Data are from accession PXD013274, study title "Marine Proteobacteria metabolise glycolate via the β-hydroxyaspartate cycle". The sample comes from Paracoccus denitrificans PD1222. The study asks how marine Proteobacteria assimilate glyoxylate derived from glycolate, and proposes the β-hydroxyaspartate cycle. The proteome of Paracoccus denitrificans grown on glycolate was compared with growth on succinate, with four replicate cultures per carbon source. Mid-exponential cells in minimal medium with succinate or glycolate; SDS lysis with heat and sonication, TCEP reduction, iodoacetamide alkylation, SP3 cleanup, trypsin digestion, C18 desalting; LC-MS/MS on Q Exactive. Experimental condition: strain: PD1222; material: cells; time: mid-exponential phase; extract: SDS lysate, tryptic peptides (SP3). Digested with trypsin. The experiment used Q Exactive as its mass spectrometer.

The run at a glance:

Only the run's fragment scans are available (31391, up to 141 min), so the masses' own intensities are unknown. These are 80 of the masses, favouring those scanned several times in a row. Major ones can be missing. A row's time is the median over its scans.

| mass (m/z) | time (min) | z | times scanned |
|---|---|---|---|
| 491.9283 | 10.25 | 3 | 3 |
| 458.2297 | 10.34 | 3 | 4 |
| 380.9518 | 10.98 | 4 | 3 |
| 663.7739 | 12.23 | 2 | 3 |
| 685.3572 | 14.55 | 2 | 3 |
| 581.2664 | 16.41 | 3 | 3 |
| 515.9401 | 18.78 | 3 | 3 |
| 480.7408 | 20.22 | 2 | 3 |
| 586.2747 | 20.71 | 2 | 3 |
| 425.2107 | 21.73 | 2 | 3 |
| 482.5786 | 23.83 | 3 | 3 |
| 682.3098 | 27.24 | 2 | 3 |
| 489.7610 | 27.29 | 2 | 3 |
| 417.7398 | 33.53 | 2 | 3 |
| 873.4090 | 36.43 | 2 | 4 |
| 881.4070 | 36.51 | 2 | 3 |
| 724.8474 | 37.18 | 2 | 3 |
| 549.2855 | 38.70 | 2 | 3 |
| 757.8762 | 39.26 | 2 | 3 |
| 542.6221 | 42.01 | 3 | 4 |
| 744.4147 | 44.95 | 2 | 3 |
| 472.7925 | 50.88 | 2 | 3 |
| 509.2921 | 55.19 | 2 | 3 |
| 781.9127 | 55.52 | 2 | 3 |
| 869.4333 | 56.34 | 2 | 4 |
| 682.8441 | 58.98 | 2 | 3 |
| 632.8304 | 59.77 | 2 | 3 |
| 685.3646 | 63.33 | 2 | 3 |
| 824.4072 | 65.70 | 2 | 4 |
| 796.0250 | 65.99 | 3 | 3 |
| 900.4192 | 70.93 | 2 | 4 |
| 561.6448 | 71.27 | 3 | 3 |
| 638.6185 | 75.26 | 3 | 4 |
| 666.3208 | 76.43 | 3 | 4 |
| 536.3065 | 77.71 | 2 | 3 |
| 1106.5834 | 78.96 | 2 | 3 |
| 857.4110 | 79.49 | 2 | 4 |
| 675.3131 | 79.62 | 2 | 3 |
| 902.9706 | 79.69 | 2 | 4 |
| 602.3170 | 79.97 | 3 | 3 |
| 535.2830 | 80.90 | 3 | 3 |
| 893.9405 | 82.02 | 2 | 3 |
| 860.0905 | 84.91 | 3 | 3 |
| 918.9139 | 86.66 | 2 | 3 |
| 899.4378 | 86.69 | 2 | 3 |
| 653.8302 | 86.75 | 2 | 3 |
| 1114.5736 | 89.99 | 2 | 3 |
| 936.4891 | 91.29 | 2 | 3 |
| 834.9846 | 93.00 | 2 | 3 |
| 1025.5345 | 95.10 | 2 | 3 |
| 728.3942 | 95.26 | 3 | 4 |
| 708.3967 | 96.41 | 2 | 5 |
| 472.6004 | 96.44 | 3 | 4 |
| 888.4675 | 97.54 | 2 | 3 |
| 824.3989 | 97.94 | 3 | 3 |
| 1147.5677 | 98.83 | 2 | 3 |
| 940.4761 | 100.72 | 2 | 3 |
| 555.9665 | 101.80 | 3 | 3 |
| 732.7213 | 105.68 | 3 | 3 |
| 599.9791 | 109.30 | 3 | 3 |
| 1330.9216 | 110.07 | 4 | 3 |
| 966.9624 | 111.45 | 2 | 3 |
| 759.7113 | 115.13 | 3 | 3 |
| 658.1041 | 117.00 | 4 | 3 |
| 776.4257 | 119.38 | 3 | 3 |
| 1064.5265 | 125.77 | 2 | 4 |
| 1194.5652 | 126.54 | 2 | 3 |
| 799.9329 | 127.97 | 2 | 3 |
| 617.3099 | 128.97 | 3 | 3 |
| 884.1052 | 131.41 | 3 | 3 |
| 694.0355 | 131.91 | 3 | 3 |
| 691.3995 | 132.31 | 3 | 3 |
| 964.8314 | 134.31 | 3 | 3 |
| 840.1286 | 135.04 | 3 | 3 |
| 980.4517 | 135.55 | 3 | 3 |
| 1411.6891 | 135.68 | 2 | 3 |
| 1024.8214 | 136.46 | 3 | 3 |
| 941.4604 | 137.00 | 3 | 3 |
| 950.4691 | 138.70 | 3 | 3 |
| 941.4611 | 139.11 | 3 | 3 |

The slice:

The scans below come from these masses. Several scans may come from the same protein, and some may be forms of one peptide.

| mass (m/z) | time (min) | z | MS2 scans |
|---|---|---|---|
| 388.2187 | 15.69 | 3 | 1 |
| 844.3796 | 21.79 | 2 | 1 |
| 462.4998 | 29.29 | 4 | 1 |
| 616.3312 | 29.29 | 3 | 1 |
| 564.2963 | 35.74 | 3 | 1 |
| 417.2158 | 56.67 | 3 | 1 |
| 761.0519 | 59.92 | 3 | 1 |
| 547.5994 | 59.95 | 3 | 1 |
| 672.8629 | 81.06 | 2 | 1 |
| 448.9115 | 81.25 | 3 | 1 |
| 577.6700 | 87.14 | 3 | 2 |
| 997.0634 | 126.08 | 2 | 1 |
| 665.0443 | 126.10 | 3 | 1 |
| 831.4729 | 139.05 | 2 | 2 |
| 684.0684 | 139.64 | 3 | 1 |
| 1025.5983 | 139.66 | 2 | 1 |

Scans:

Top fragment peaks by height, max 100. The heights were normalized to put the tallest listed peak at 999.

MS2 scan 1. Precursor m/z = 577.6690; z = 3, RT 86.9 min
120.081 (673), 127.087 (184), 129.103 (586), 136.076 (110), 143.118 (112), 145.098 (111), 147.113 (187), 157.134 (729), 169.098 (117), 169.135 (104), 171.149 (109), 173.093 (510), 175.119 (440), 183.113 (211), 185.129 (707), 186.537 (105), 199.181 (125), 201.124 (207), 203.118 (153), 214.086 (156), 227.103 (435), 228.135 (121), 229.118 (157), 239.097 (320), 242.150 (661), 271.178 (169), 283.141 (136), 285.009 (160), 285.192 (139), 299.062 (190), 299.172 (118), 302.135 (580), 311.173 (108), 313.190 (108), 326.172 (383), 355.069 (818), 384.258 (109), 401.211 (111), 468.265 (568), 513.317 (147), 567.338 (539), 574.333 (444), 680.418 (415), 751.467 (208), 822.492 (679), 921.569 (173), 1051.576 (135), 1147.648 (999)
Annotation:
  175.119 y1 +R
  468.265 y4 +GHV
  567.338 y5 +V
  680.418 y6 +L
  751.467 y7 +A
  822.492 y8 +A
  921.569 y9 +V
  1147.648 y11 +PE
  574.333 y11^2
  185.129 b2 +LA
  242.150 b3 +G
  313.190 b4 +A
  1051.576 b12
  157.134 a2
  285.192 a4
  145.098 internal-TA-28
  169.098 internal-AP
  173.093 internal-TA
  183.113 internal-VT-18
  201.124 internal-VT
  227.103 internal-PE
  228.135 internal-GAV
  229.118 internal-EV
  299.172 internal-AGAV
  326.172 internal-PEV
Best match: LAGAVTAPEVAALVGHVR
Estimated probability: 99%

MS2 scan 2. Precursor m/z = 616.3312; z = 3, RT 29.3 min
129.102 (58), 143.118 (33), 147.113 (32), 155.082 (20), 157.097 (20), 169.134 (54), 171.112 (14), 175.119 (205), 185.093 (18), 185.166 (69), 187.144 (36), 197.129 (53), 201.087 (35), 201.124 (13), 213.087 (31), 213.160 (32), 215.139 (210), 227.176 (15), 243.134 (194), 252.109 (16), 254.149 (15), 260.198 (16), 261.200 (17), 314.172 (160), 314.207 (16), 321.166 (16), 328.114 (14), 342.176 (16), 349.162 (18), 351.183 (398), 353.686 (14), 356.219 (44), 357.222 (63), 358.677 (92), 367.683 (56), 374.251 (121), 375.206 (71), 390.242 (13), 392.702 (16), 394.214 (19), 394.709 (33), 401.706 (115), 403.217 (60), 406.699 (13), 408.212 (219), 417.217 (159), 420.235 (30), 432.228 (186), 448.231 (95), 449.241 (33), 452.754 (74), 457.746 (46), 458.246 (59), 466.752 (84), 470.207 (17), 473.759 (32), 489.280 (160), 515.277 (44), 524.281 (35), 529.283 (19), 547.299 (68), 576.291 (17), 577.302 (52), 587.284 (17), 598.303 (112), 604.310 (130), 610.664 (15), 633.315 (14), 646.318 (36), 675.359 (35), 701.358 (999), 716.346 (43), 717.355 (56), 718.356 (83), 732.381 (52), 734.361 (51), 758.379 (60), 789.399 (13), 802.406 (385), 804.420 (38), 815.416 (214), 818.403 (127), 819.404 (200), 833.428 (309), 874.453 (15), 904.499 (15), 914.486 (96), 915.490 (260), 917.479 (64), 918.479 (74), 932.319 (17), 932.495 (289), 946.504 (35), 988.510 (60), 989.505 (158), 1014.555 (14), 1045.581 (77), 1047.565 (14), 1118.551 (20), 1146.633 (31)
Annotation:
  175.119 y1 +R
  374.251 y3 +AK
  489.280 y4 +D
  701.358 y6 +PD
  351.183 y6^2
  802.406 y7 +T
  401.706 y7^2
  915.490 y8 +L
  458.246 y8^2
  1014.555 y9 +V
  874.453 y18^2
  197.129 b2 +VP
  254.149 b3 +G
  448.231 b5 +GH
  547.299 b6 +V
  675.359 b8 +GA
  732.381 b9 +G
  833.428 b10 +T
  417.217 b10^2
  932.495 b11 +V
  466.752 b11^2
  1045.581 b12 +L
  1146.633 b13 +T
  357.222 y3-17
  587.284 y5-17
  342.176 y6-18^2
  392.702 y7-18^2
  449.241 y8-18^2
  529.283 b6-18
  815.416 b10-18
  408.212 b10-18^2
  914.486 b11-18
  457.746 b11-18^2
  169.134 a2
  420.235 a5
  904.499 a11
  129.102 internal-VG-28
  155.082 internal-PG
  157.097 internal-VG
  185.093 internal-PD-28
  185.166 internal-VL-28
  187.144 internal-LT-28
  201.124 internal-TV
  213.087 internal-PD
  213.160 internal-VL
  215.139 internal-LT
  252.109 internal-GGH
  314.207 internal-TVL
  328.114 internal-PDD
  349.162 internal-PGGH
Best match: VPGGHVGAGTVLTPDDAKR
Estimated probability: 99%
Likely interfering peptide: IEAVTAEDVQR, charge 2, m/z 615.82; its peaks: b2 243.134, b3 314.172, y5 646.318, y6 717.355, y7 818.403, y9 988.510

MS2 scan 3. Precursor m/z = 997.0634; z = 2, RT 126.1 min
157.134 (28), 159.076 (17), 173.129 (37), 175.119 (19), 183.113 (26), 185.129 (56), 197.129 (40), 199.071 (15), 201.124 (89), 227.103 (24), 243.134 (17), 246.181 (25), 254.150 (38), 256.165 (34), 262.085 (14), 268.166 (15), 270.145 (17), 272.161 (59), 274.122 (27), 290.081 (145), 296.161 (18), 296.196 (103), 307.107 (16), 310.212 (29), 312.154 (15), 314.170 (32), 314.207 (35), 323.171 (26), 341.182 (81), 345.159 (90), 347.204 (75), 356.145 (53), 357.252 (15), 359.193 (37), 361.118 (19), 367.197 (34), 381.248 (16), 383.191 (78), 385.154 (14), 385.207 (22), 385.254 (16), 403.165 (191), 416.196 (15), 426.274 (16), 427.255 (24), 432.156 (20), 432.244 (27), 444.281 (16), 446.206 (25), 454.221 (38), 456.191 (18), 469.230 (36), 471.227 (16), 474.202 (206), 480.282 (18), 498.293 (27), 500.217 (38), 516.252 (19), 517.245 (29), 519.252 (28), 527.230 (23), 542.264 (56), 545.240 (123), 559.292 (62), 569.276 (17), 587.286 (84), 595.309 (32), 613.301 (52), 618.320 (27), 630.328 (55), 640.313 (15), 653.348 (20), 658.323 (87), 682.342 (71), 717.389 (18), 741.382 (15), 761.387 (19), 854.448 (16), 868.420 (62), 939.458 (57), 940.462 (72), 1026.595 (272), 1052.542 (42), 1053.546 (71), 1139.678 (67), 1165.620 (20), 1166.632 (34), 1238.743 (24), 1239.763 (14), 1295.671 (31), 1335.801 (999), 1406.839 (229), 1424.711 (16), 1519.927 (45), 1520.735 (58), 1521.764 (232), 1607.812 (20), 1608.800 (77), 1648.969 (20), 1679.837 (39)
Annotation:
  175.119 y1 +R
  347.204 y3 +AT
  519.252 y5 +GD
  618.320 y6 +V
  717.389 y7 +V
  1026.595 y10 +PVL
  1139.678 y11 +I
  1238.743 y12 +V
  1335.801 y13 +P
  1406.839 y14 +A
  1519.927 y15 +L
  1648.969 y16 +E
  185.129 b2 +AL
  345.159 b3 +C[Carbamidomethyl]
  474.202 b4 +E
  587.286 b5 +L
  658.323 b6 +A
  854.448 b8 +PV
  456.191 b4-18
  569.276 b5-18
  640.313 b6-18
  157.134 a2
  446.206 a4
  559.292 a5
  630.328 a6
  197.129 internal-PV
  243.134 internal-EL
  256.165 internal-VVG
  262.085 internal-C[Carbamidomethyl]E-28
  268.166 internal-APV
  274.122 internal-LC[Carbamidomethyl]
  290.081 internal-C[Carbamidomethyl]E
  296.161 internal-ELA-18
  310.212 internal-PVI
  314.170 internal-ELA
  381.248 internal-LAPV
  385.154 internal-LC[Carbamidomethyl]E-18
  403.165 internal-LC[Carbamidomethyl]E
  516.252 internal-LC[Carbamidomethyl]EL
Best match: ALC[Carbamidomethyl]ELAPVIPVLVVGDATR
Estimated probability: 99%
Likely interfering peptide: ISLASPEEILAWSYGEVK, charge 2, m/z 996.52; its peaks: b2 201.124, y2 246.181, b3 314.207, y4 432.244, y5 595.309, y6 682.342, y7 868.420, y8 939.458, y9 1052.542, y10 1165.620

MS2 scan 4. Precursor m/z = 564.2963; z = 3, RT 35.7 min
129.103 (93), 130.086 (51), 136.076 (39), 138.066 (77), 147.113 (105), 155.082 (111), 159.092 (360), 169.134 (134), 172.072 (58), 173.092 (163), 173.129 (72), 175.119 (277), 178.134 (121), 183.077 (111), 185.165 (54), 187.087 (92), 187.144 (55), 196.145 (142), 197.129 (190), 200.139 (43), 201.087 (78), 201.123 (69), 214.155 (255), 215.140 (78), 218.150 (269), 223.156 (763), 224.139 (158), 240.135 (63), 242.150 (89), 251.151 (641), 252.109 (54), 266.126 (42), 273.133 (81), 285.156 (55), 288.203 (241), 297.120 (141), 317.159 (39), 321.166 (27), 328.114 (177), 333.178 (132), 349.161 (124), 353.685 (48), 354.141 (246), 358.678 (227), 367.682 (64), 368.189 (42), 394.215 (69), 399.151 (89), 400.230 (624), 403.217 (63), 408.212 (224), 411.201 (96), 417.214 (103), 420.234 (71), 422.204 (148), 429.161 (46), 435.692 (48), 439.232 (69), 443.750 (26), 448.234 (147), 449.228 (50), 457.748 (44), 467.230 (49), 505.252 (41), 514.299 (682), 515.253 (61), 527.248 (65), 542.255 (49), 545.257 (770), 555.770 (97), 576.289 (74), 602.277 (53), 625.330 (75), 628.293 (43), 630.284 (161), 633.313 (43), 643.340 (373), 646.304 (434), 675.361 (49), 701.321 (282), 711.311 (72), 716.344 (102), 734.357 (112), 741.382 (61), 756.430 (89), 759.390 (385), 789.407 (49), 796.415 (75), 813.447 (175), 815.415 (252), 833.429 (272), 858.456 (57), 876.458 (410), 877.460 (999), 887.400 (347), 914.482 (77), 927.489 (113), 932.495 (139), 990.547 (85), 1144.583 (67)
Compared with scan 2, this peptide measures about 156.10 Da lighter. Shared peaks include scan 2's b2, b5, b8, b10, b10^2 and b11. Moved by the same mass, divided by the ion's charge: that scan's y3 to 218.150 (y2 here), y4 to 333.178 (y3 here), y6 to 545.257 (y5 here), y6^2 to 273.133 (y5^2 here), y7 to 646.304 (y6 here).
Annotation:
  147.113 y1 +K
  218.150 y2 +A
  333.178 y3 +D
  545.257 y5 +PD
  273.133 y5^2
  646.304 y6 +T
  759.390 y7 +L
  858.456 y8 +V
  1144.583 y12
  796.415 y17^2
  197.129 b2 +VP
  448.234 b5 +GGH
  675.361 b8 +VGA
  833.429 b10 +GT
  417.214 b10^2
  932.495 b11 +V
  129.103 y1-18
  130.086 y1-17
  200.139 y2-18
  201.123 y2-17
  527.248 y5-18
  628.293 y6-18
  741.382 y7-18
  815.415 b10-18
  408.212 b10-18^2
  914.482 b11-18
  457.748 b11-18^2
  169.134 a2
  420.234 a5
  252.109 internal-GGH
  285.156 internal-VGAG
  328.114 internal-PDD
  349.161 internal-PGGH
  399.151 internal-PDDA
  429.161 internal-TPDD
  505.252 internal-PGGHVG
Best match: VPGGHVGAGTVLTPDDAK
Estimated probability: 99%
Likely interfering peptide: EANGLEPEIR, charge 2, m/z 564.29; its peaks: y1 175.119, b2 201.087, y2 288.203, y4 514.299, y5 643.340, y6 756.430, y7 813.447, y8 927.489

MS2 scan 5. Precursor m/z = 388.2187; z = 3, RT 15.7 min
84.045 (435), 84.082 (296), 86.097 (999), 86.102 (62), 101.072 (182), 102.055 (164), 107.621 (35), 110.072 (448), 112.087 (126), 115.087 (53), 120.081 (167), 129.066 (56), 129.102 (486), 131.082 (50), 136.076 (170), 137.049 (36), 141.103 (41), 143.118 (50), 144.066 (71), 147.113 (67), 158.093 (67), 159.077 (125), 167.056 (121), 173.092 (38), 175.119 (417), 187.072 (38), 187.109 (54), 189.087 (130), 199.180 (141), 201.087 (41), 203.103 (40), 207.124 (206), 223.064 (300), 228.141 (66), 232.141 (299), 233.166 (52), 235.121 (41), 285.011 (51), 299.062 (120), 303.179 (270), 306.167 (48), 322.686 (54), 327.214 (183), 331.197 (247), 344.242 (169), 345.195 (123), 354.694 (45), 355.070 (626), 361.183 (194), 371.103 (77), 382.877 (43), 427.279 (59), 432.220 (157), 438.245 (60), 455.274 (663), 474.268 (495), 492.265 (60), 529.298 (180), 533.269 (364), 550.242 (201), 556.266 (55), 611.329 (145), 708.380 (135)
Annotation:
  175.119 y1 +R
  232.141 y2 +G
  361.183 y3 +E
  474.268 y4 +L
  611.329 y5 +H
  306.167 y5^2
  708.380 y6 +P
  354.694 y6^2
  327.214 b3 +RGL
  455.274 b4 +Q
  228.141 b4^2
  345.195 b6^2 +PH
  158.093 y1-17
  438.245 b4-17
  427.279 a4
  84.045 E-18 immonium
  86.097 L/I immonium
  101.072 Q immonium
  102.055 E immonium
  110.072 H immonium
  112.087 R-17 immonium
Best match: RGLQPHLEGR
Estimated probability: 99%
Likely interfering peptide: TKADIVTEGAR, charge 3, m/z 387.55; its peaks: y3 303.179, y4 432.220, b5 529.298, y5 533.269

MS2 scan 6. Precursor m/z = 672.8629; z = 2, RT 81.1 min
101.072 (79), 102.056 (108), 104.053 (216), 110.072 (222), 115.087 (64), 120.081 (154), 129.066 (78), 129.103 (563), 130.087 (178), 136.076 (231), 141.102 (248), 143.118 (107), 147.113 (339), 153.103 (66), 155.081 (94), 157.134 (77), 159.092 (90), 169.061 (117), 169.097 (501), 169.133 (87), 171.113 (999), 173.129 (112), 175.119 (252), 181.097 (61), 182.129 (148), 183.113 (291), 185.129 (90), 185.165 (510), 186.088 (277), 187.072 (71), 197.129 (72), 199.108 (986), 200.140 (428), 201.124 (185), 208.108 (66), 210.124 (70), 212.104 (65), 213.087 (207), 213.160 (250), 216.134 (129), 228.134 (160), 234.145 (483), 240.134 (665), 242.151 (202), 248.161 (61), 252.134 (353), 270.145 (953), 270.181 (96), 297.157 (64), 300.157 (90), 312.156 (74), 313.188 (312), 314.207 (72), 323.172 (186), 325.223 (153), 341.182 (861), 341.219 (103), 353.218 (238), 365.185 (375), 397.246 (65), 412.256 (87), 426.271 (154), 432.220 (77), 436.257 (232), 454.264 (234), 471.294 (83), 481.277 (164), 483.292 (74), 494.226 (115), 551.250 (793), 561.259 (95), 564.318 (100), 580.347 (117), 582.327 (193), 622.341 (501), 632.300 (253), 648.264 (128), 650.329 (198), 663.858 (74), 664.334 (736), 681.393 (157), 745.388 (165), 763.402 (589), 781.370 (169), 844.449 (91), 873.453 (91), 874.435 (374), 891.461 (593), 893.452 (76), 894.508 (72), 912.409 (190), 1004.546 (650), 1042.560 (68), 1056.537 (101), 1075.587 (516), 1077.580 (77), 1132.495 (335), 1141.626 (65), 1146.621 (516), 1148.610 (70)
Annotation:
  147.113 y1 +K
  234.145 y2 +S
  365.185 y3 +M
  494.226 y4 +E
  551.250 y5 +G
  664.334 y6 +I
  763.402 y7 +V
  891.461 y8 +Q
  1004.546 y9 +L
  1075.587 y10 +A
  1146.621 y11 +A
  622.341 y12^2 +P
  199.108 b2 +TP
  270.145 b3 +A
  341.182 b4 +A
  454.264 b5 +L
  582.327 b6 +Q
  681.393 b7 +V
  129.103 y1-18
  130.087 y1-17
  216.134 y2-18
  745.388 y7-18
  873.453 y8-18
  874.435 y8-17
  181.097 b2-18
  252.134 b3-18
  323.172 b4-18
  436.257 b5-18
  564.318 b6-18
  171.113 a2
  242.151 a3
  313.188 a4
  426.271 a5
  663.858 precursor-18^2
  141.102 internal-PA-28
  157.134 internal-AL-28
  169.061 internal-GE-18
  169.097 internal-PA
  185.129 internal-AL
  185.165 internal-VI-28
  187.072 internal-GE
  200.140 internal-QV-28
  213.160 internal-VI
  228.134 internal-QV
  240.134 internal-PAA
  270.181 internal-VIG
  300.157 internal-IGE
  341.219 internal-LQV
  353.218 internal-PAAL
  412.256 internal-ALQV
  481.277 internal-PAALQ
  580.347 internal-PAALQV
  101.072 Q immonium
  102.056 E immonium
  104.053 M immonium
Best match: TPAALQVIGEMSK
Estimated probability: 99%
Likely interfering peptide: VSFNSAAVANPDVIAEAADR, charge 3, m/z 673.01; its peaks: y1 175.119, y4 432.220, y6 632.300, y8 844.449, y10 1056.537

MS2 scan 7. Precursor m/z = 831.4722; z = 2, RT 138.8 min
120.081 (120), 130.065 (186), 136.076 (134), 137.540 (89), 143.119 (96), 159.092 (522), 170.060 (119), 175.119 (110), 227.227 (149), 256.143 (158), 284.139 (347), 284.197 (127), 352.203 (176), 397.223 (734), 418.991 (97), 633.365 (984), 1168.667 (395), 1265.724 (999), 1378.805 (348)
Annotation:
  175.119 y1 +R
  1168.667 y11
  1265.724 y12 +P
  633.365 y12^2
  1378.805 y13 +L
  284.139 b2 +WP
  397.223 b3 +L
  256.143 a2
  159.092 W immonium
Best match: WPLPPDLVQVLTGAR
Estimated probability: 90%

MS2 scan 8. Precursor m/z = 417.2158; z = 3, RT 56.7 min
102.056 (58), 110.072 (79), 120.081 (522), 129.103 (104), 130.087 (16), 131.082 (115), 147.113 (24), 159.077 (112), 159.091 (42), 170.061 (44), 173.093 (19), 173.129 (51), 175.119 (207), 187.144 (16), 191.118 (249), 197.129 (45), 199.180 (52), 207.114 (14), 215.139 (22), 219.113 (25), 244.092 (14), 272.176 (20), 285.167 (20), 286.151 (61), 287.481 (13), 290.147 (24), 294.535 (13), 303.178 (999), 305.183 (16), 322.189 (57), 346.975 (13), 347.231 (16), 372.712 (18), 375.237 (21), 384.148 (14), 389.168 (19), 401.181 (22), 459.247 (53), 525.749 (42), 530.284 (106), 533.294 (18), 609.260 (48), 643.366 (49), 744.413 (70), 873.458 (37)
Annotation:
  175.119 y1 +R
  322.189 y2 +F
  459.247 y3 +H
  530.284 y4 +A
  643.366 y5 +I
  744.413 y6 +T
  372.712 y6^2
  873.458 y7 +E
  219.113 b2 +AF
  191.118 a2
  131.082 internal-SA-28
  159.077 internal-SA
  187.144 internal-TI-28
  197.129 internal-TI-18
  215.139 internal-TI
  389.168 internal-SAET
  102.056 E immonium
  110.072 H immonium
  120.081 F immonium
Best match: AFSAETIAHFR
Estimated probability: 99%

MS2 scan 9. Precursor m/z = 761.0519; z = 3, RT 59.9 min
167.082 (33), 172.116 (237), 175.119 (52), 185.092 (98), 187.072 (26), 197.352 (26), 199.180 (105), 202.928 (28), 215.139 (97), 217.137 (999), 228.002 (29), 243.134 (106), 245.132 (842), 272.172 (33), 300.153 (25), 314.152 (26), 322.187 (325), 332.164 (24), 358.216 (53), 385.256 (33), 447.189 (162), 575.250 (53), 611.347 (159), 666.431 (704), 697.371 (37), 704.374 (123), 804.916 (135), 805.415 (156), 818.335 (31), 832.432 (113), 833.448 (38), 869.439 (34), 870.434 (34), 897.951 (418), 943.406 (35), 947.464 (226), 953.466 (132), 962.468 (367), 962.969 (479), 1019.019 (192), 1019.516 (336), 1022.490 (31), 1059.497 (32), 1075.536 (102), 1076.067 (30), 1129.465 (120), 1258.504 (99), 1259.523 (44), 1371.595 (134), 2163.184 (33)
Annotation:
  175.119 y1 +R
  272.172 y2 +P
  385.256 y3 +L
  666.431 y6 +PAI
  611.347 y10^2
  697.371 y12^2 +GD
  804.916 y14^2 +SQ
  869.439 y15^2 +E
  897.951 y16^2 +G
  962.468 y17^2 +E
  1019.019 y18^2 +I
  245.132 b2 +ML
  358.216 b3 +I
  953.466 y17-18^2
  217.137 a2
  187.072 internal-EG
  215.139 internal-IE-28
  243.134 internal-IE
  805.415 y14^2 M+1
  962.969 y17^2 M+1
  1019.516 y18^2 M+1
Best match: MLIEGESQGDFHRDPAILPR
Estimated probability: 99%

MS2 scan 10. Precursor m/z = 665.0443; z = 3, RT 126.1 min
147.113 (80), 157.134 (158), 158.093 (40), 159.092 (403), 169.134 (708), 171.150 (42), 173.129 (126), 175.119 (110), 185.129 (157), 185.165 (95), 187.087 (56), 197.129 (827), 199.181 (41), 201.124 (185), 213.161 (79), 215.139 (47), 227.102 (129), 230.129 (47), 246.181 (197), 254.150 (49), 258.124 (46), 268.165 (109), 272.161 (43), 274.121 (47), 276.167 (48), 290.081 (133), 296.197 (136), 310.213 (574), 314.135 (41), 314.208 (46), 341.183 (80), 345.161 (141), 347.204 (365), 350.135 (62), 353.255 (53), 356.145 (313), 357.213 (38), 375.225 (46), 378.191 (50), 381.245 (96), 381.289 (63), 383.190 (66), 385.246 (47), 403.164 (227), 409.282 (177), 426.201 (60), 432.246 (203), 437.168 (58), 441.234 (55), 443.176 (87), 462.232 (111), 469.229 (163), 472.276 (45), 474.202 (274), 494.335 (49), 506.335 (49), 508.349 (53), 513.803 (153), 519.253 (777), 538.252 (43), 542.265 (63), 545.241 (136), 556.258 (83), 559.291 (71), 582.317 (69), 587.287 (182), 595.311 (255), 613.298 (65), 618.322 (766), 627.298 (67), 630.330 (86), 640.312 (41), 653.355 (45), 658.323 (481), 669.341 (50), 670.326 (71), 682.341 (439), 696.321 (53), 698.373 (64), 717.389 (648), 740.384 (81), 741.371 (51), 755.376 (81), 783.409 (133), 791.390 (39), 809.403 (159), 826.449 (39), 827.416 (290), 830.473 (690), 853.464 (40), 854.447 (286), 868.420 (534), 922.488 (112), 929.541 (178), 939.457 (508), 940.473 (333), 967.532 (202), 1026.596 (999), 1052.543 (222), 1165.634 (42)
The same neutral mass as scan 3, at another charge and at about the same time. The peaks in common include scan 3's b6, b8, y1, y3, y5, y6, y7 and y10.
Annotation:
  175.119 y1 +R
  276.167 y2 +T
  347.204 y3 +A
  462.232 y4 +D
  519.253 y5 +G
  618.322 y6 +V
  717.389 y7 +V
  830.473 y8 +L
  929.541 y9 +V
  1026.596 y10 +P
  513.803 y10^2
  185.129 b2 +AL
  345.161 b3 +C[Carbamidomethyl]
  474.202 b4 +E
  587.287 b5 +L
  658.323 b6 +A
  755.376 b7 +P
  854.447 b8 +V
  967.532 b9 +I
  158.093 y1-17
  640.312 b6-18
  157.134 a2
  559.291 a5
  630.330 a6
  826.449 a8
  268.165 internal-APV
  310.213 internal-PVI
  403.164 internal-LC[Carbamidomethyl]E
  409.282 internal-VIPV
  506.335 internal-PVIPV
  508.349 internal-PVLVV
Best match: ALC[Carbamidomethyl]ELAPVIPVLVVGDATR
Estimated probability: 99%
Likely interfering peptide: ISLASPEEILAWSYGEVK, charge 3, m/z 664.68; its peaks: y1 147.113, b2 201.124, y2 246.181, b3 314.208, y3 375.225, b4 385.246, y4 432.246, b5 472.276, y5 595.311, y6 682.341, b7 698.373, b8 827.416, y7 868.420, y8 939.457, y9 1052.543, y10 1165.634

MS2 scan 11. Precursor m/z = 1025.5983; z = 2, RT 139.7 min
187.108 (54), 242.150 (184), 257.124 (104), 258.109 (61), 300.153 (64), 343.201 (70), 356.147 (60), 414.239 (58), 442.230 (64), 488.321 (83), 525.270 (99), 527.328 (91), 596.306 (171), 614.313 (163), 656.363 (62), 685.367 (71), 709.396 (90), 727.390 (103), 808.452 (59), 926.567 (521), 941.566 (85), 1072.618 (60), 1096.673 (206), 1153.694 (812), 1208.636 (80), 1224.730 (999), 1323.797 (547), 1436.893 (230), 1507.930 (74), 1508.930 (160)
Annotation:
  488.321 y4
  926.567 y8
  1096.673 y10 +GL
  1153.694 y11 +G
  1224.730 y12 +A
  1323.797 y13 +V
  1436.893 y14 +L
  1507.930 y15 +A
  258.109 b3 +AEG
  442.230 b5 +LA
  614.313 b7 +TA
  727.390 b8 +L
  525.270 b6-18
  596.306 b7-18
  709.396 b8-18
  808.452 b9-18
  242.150 internal-GLA
  300.153 internal-EGL
  343.201 internal-GLAT
Best match: AEGLATALVAGGLPVLEVTLR
Estimated probability: 99%

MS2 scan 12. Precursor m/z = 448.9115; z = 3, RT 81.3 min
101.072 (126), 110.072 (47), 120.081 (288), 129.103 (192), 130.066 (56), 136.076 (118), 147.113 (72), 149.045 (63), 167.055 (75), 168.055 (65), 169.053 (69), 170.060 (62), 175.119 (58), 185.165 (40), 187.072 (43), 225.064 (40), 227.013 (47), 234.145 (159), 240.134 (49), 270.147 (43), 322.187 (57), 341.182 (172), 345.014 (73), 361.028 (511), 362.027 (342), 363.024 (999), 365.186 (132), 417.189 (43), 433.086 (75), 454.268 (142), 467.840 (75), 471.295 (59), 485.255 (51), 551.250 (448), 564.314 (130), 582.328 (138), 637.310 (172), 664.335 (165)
The same neutral mass as scan 6, at another charge and at about the same time. The peaks in common include that scan's b4, b5, b6, y1, y2, y3, y5 and y6.
Annotation:
  147.113 y1 +K
  234.145 y2 +S
  365.186 y3 +M
  551.250 y5 +GE
  664.335 y6 +I
  270.147 b3 +TPA
  341.182 b4 +A
  454.268 b5 +L
  582.328 b6 +Q
  129.103 y1-18
  564.314 b6-18
  240.134 internal-PAA
  101.072 Q immonium
Best match: TPAALQVIGEMSK
Estimated probability: 99%

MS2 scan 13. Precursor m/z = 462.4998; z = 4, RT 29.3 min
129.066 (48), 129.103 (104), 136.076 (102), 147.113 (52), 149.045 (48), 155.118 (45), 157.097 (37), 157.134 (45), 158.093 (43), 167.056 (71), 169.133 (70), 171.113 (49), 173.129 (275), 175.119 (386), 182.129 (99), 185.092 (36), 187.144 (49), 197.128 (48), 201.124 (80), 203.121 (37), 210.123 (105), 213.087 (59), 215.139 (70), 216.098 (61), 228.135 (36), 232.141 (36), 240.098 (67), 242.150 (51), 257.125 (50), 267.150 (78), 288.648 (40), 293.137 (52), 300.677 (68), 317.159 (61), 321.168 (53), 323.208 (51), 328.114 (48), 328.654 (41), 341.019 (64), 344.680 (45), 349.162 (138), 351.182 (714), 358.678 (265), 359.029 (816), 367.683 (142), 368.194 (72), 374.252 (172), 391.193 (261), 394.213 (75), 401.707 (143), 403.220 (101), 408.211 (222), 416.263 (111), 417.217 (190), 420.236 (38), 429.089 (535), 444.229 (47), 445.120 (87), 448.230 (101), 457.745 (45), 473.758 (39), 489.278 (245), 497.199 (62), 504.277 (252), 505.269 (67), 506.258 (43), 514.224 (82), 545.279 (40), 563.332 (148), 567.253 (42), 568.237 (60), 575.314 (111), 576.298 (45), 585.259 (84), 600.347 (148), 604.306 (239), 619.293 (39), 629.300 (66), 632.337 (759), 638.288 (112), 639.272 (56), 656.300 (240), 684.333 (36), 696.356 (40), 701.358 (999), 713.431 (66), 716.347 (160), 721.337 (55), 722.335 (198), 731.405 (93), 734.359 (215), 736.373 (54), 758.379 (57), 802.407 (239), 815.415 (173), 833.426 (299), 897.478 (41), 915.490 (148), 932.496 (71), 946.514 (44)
The same neutral mass as scan 2, in a different charge state and at about the same time. The peaks in common include that scan's y1, y3, y4, y6, y6^2, y7, y7^2 and y8.
Annotation:
  175.119 y1 +R
  374.252 y3 +AK
  489.278 y4 +D
  604.306 y5 +D
  701.358 y6 +P
  351.182 y6^2
  802.407 y7 +T
  401.707 y7^2
  915.490 y8 +L
  197.128 b2 +VP
  448.230 b5 +GGH
  833.426 b10
  417.217 b10^2
  932.496 b11 +V
  158.093 y1-17
  684.333 y6-17
  897.478 y8-18
  815.415 b10-18
  408.211 b10-18^2
  457.745 b11-18^2
  169.133 a2
  420.236 a5
  228.135 internal-VGA
  328.114 internal-PDD
  349.162 internal-PGGH
Best match: VPGGHVGAGTVLTPDDAKR
Estimated probability: 99%
Likely interfering peptide: QQQEAAVGALSER, charge 3, m/z 462.90; its peaks: b2 257.125, y3 391.193, y4 504.277, b4 514.224, y5 575.314, b5 585.259, y6 632.337, b6 656.300, y7 731.405

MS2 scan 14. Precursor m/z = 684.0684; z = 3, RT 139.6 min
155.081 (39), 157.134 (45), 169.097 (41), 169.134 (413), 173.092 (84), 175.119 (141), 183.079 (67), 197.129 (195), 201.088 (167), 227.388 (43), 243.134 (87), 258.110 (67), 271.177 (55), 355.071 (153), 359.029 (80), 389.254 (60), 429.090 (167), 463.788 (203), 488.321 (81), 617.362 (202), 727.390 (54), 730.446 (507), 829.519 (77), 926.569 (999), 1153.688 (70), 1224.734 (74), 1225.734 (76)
Same neutral mass as scan 11, in a different charge state and at about the same time. Recurring here: scan 11's b3, b8, y4, y8, y11 and y12.
Annotation:
  175.119 y1 +R
  389.254 y3 +TL
  488.321 y4 +V
  617.362 y5 +E
  730.446 y6 +L
  829.519 y7 +V
  926.569 y8 +P
  463.788 y8^2
  1153.688 y11 +GGL
  1224.734 y12 +A
  201.088 b2 +AE
  258.110 b3 +G
  727.390 b8
  271.177 y2-17
  183.079 b2-18
  173.092 a2
  169.134 internal-PV-28
  197.129 internal-PV
  243.134 internal-LE
  1225.734 y12 M+1
Best match: AEGLATALVAGGLPVLEVTLR
Estimated probability: 99%

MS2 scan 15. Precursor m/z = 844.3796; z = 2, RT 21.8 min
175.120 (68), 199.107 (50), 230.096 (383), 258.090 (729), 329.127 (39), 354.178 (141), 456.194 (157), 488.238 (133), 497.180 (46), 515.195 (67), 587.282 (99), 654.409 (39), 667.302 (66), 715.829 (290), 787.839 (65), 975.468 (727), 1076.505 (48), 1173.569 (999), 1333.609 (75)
Annotation:
  175.120 y1 +R
  975.468 y9
  488.238 y9^2
  1076.505 y10 +T
  1173.569 y11 +P
  587.282 y11^2
  1333.609 y12 +C[Carbamidomethyl]
  667.302 y12^2
  715.829 y13^2 +P
  515.195 b5
  497.180 b5-18
  199.107 internal-PT
  230.096 internal-PC[Carbamidomethyl]-28
  258.090 internal-PC[Carbamidomethyl]
  329.127 internal-APC[Carbamidomethyl]
  456.194 internal-PC[Carbamidomethyl]PT
Best match: EGAPC[Carbamidomethyl]PTPGC[Carbamidomethyl]TGTVQR
Estimated probability: 90%

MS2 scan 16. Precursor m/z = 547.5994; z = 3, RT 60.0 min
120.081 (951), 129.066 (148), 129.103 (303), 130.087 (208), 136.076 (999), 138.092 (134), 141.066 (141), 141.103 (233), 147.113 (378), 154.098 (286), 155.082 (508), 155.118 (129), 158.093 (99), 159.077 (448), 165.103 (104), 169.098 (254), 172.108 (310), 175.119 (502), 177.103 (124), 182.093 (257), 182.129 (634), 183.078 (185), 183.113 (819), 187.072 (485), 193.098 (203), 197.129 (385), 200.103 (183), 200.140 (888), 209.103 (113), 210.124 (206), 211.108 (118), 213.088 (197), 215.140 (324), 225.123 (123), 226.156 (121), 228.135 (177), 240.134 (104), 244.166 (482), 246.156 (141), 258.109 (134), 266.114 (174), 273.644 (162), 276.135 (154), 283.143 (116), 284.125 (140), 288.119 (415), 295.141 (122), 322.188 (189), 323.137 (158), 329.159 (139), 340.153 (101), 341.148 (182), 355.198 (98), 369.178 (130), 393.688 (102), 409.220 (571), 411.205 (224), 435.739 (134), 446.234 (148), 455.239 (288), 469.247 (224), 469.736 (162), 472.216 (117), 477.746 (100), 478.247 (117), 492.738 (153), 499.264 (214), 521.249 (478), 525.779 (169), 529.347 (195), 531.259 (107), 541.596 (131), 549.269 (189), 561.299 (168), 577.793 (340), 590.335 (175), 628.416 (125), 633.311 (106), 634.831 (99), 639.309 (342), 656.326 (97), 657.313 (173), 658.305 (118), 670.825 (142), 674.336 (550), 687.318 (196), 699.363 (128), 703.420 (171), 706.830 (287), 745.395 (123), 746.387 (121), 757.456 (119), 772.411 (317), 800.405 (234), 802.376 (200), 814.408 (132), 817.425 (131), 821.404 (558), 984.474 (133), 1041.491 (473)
Annotation:
  175.119 y1 +R
  322.188 y2 +F
  409.220 y3 +S
  273.644 y4^2 +H
  674.336 y5 +Q
  821.404 y6 +F
  411.205 y6^2
  984.474 y7 +Y
  492.738 y7^2
  1041.491 y8 +G
  521.249 y8^2
  577.793 y9^2 +L
  670.825 y11^2 +GE
  200.103 b2 +QA
  657.313 b7
  158.093 y1-17
  656.326 y5-18
  329.159 y5-17^2
  633.311 y10-18^2
  182.093 b2-18
  183.078 b2-17
  283.143 b3-18
  284.125 b3-17
  341.148 b4-17
  639.309 b7-18
  802.376 b8-18
  172.108 a2
  541.596 precursor-18^3
  288.119 internal-TGE
  120.081 F immonium
  136.076 Y immonium
Best match: QATGELGYFQHSFR
Estimated probability: 99%

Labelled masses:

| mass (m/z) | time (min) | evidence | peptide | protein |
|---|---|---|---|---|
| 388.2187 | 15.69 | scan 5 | RGLQPHLEGR | mutM |
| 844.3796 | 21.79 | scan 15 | EGAPC[Carbamidomethyl]PTPGC[Carbamidomethyl]TGTVQR | mutM |
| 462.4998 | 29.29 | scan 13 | VPGGHVGAGTVLTPDDAKR | 2-dehydro-3-deoxy-phosphogluconate aldolase (A1B1F6) |
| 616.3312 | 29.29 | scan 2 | VPGGHVGAGTVLTPDDAKR | 2-dehydro-3-deoxy-phosphogluconate aldolase (A1B1F6) |
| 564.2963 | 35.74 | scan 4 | VPGGHVGAGTVLTPDDAK | 2-dehydro-3-deoxy-phosphogluconate aldolase (A1B1F6) |
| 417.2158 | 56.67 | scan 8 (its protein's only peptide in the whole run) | AFSAETIAHFR | Zinc finger, CHC2-family protein (A1AZ66) (rests on one peptide) |
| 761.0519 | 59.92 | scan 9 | MLIEGESQGDFHRDPAILPR | mutM |
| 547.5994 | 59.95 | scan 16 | QATGELGYFQHSFR | mutM |
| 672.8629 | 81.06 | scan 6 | TPAALQVIGEMSK | 2-dehydro-3-deoxy-phosphogluconate aldolase (A1B1F6) |
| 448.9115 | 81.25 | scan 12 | TPAALQVIGEMSK | 2-dehydro-3-deoxy-phosphogluconate aldolase (A1B1F6) |
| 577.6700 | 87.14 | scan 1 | LAGAVTAPEVAALVGHVR | mutM |
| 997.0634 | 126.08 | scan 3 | ALC[Carbamidomethyl]ELAPVIPVLVVGDATR | 2-dehydro-3-deoxy-phosphogluconate aldolase (A1B1F6) |
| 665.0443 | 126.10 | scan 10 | ALC[Carbamidomethyl]ELAPVIPVLVVGDATR | 2-dehydro-3-deoxy-phosphogluconate aldolase (A1B1F6) |
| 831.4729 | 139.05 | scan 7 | WPLPPDLVQVLTGAR | mutM |
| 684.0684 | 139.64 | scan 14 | AEGLATALVAGGLPVLEVTLR | 2-dehydro-3-deoxy-phosphogluconate aldolase (A1B1F6) |
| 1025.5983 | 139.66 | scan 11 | AEGLATALVAGGLPVLEVTLR | 2-dehydro-3-deoxy-phosphogluconate aldolase (A1B1F6) |

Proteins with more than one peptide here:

- Scans 1, 5, 7, 9, 15 and 16: 6 peptides of Formamidopyrimidine-DNA glycosylase (mutM, A1BAN2). These scans cover residues 12-21, 35-49, 80-99, 196-213, 232-245 and 250-265 of its 281 residues.
- Scans 2, 3, 4, 6, 10, 11, 12, 13 and 14: 5 peptides of 2-dehydro-3-deoxy-phosphogluconate aldolase (Pden_1245, A1B1F6). These scans cover residues 12-83 of its 212 residues.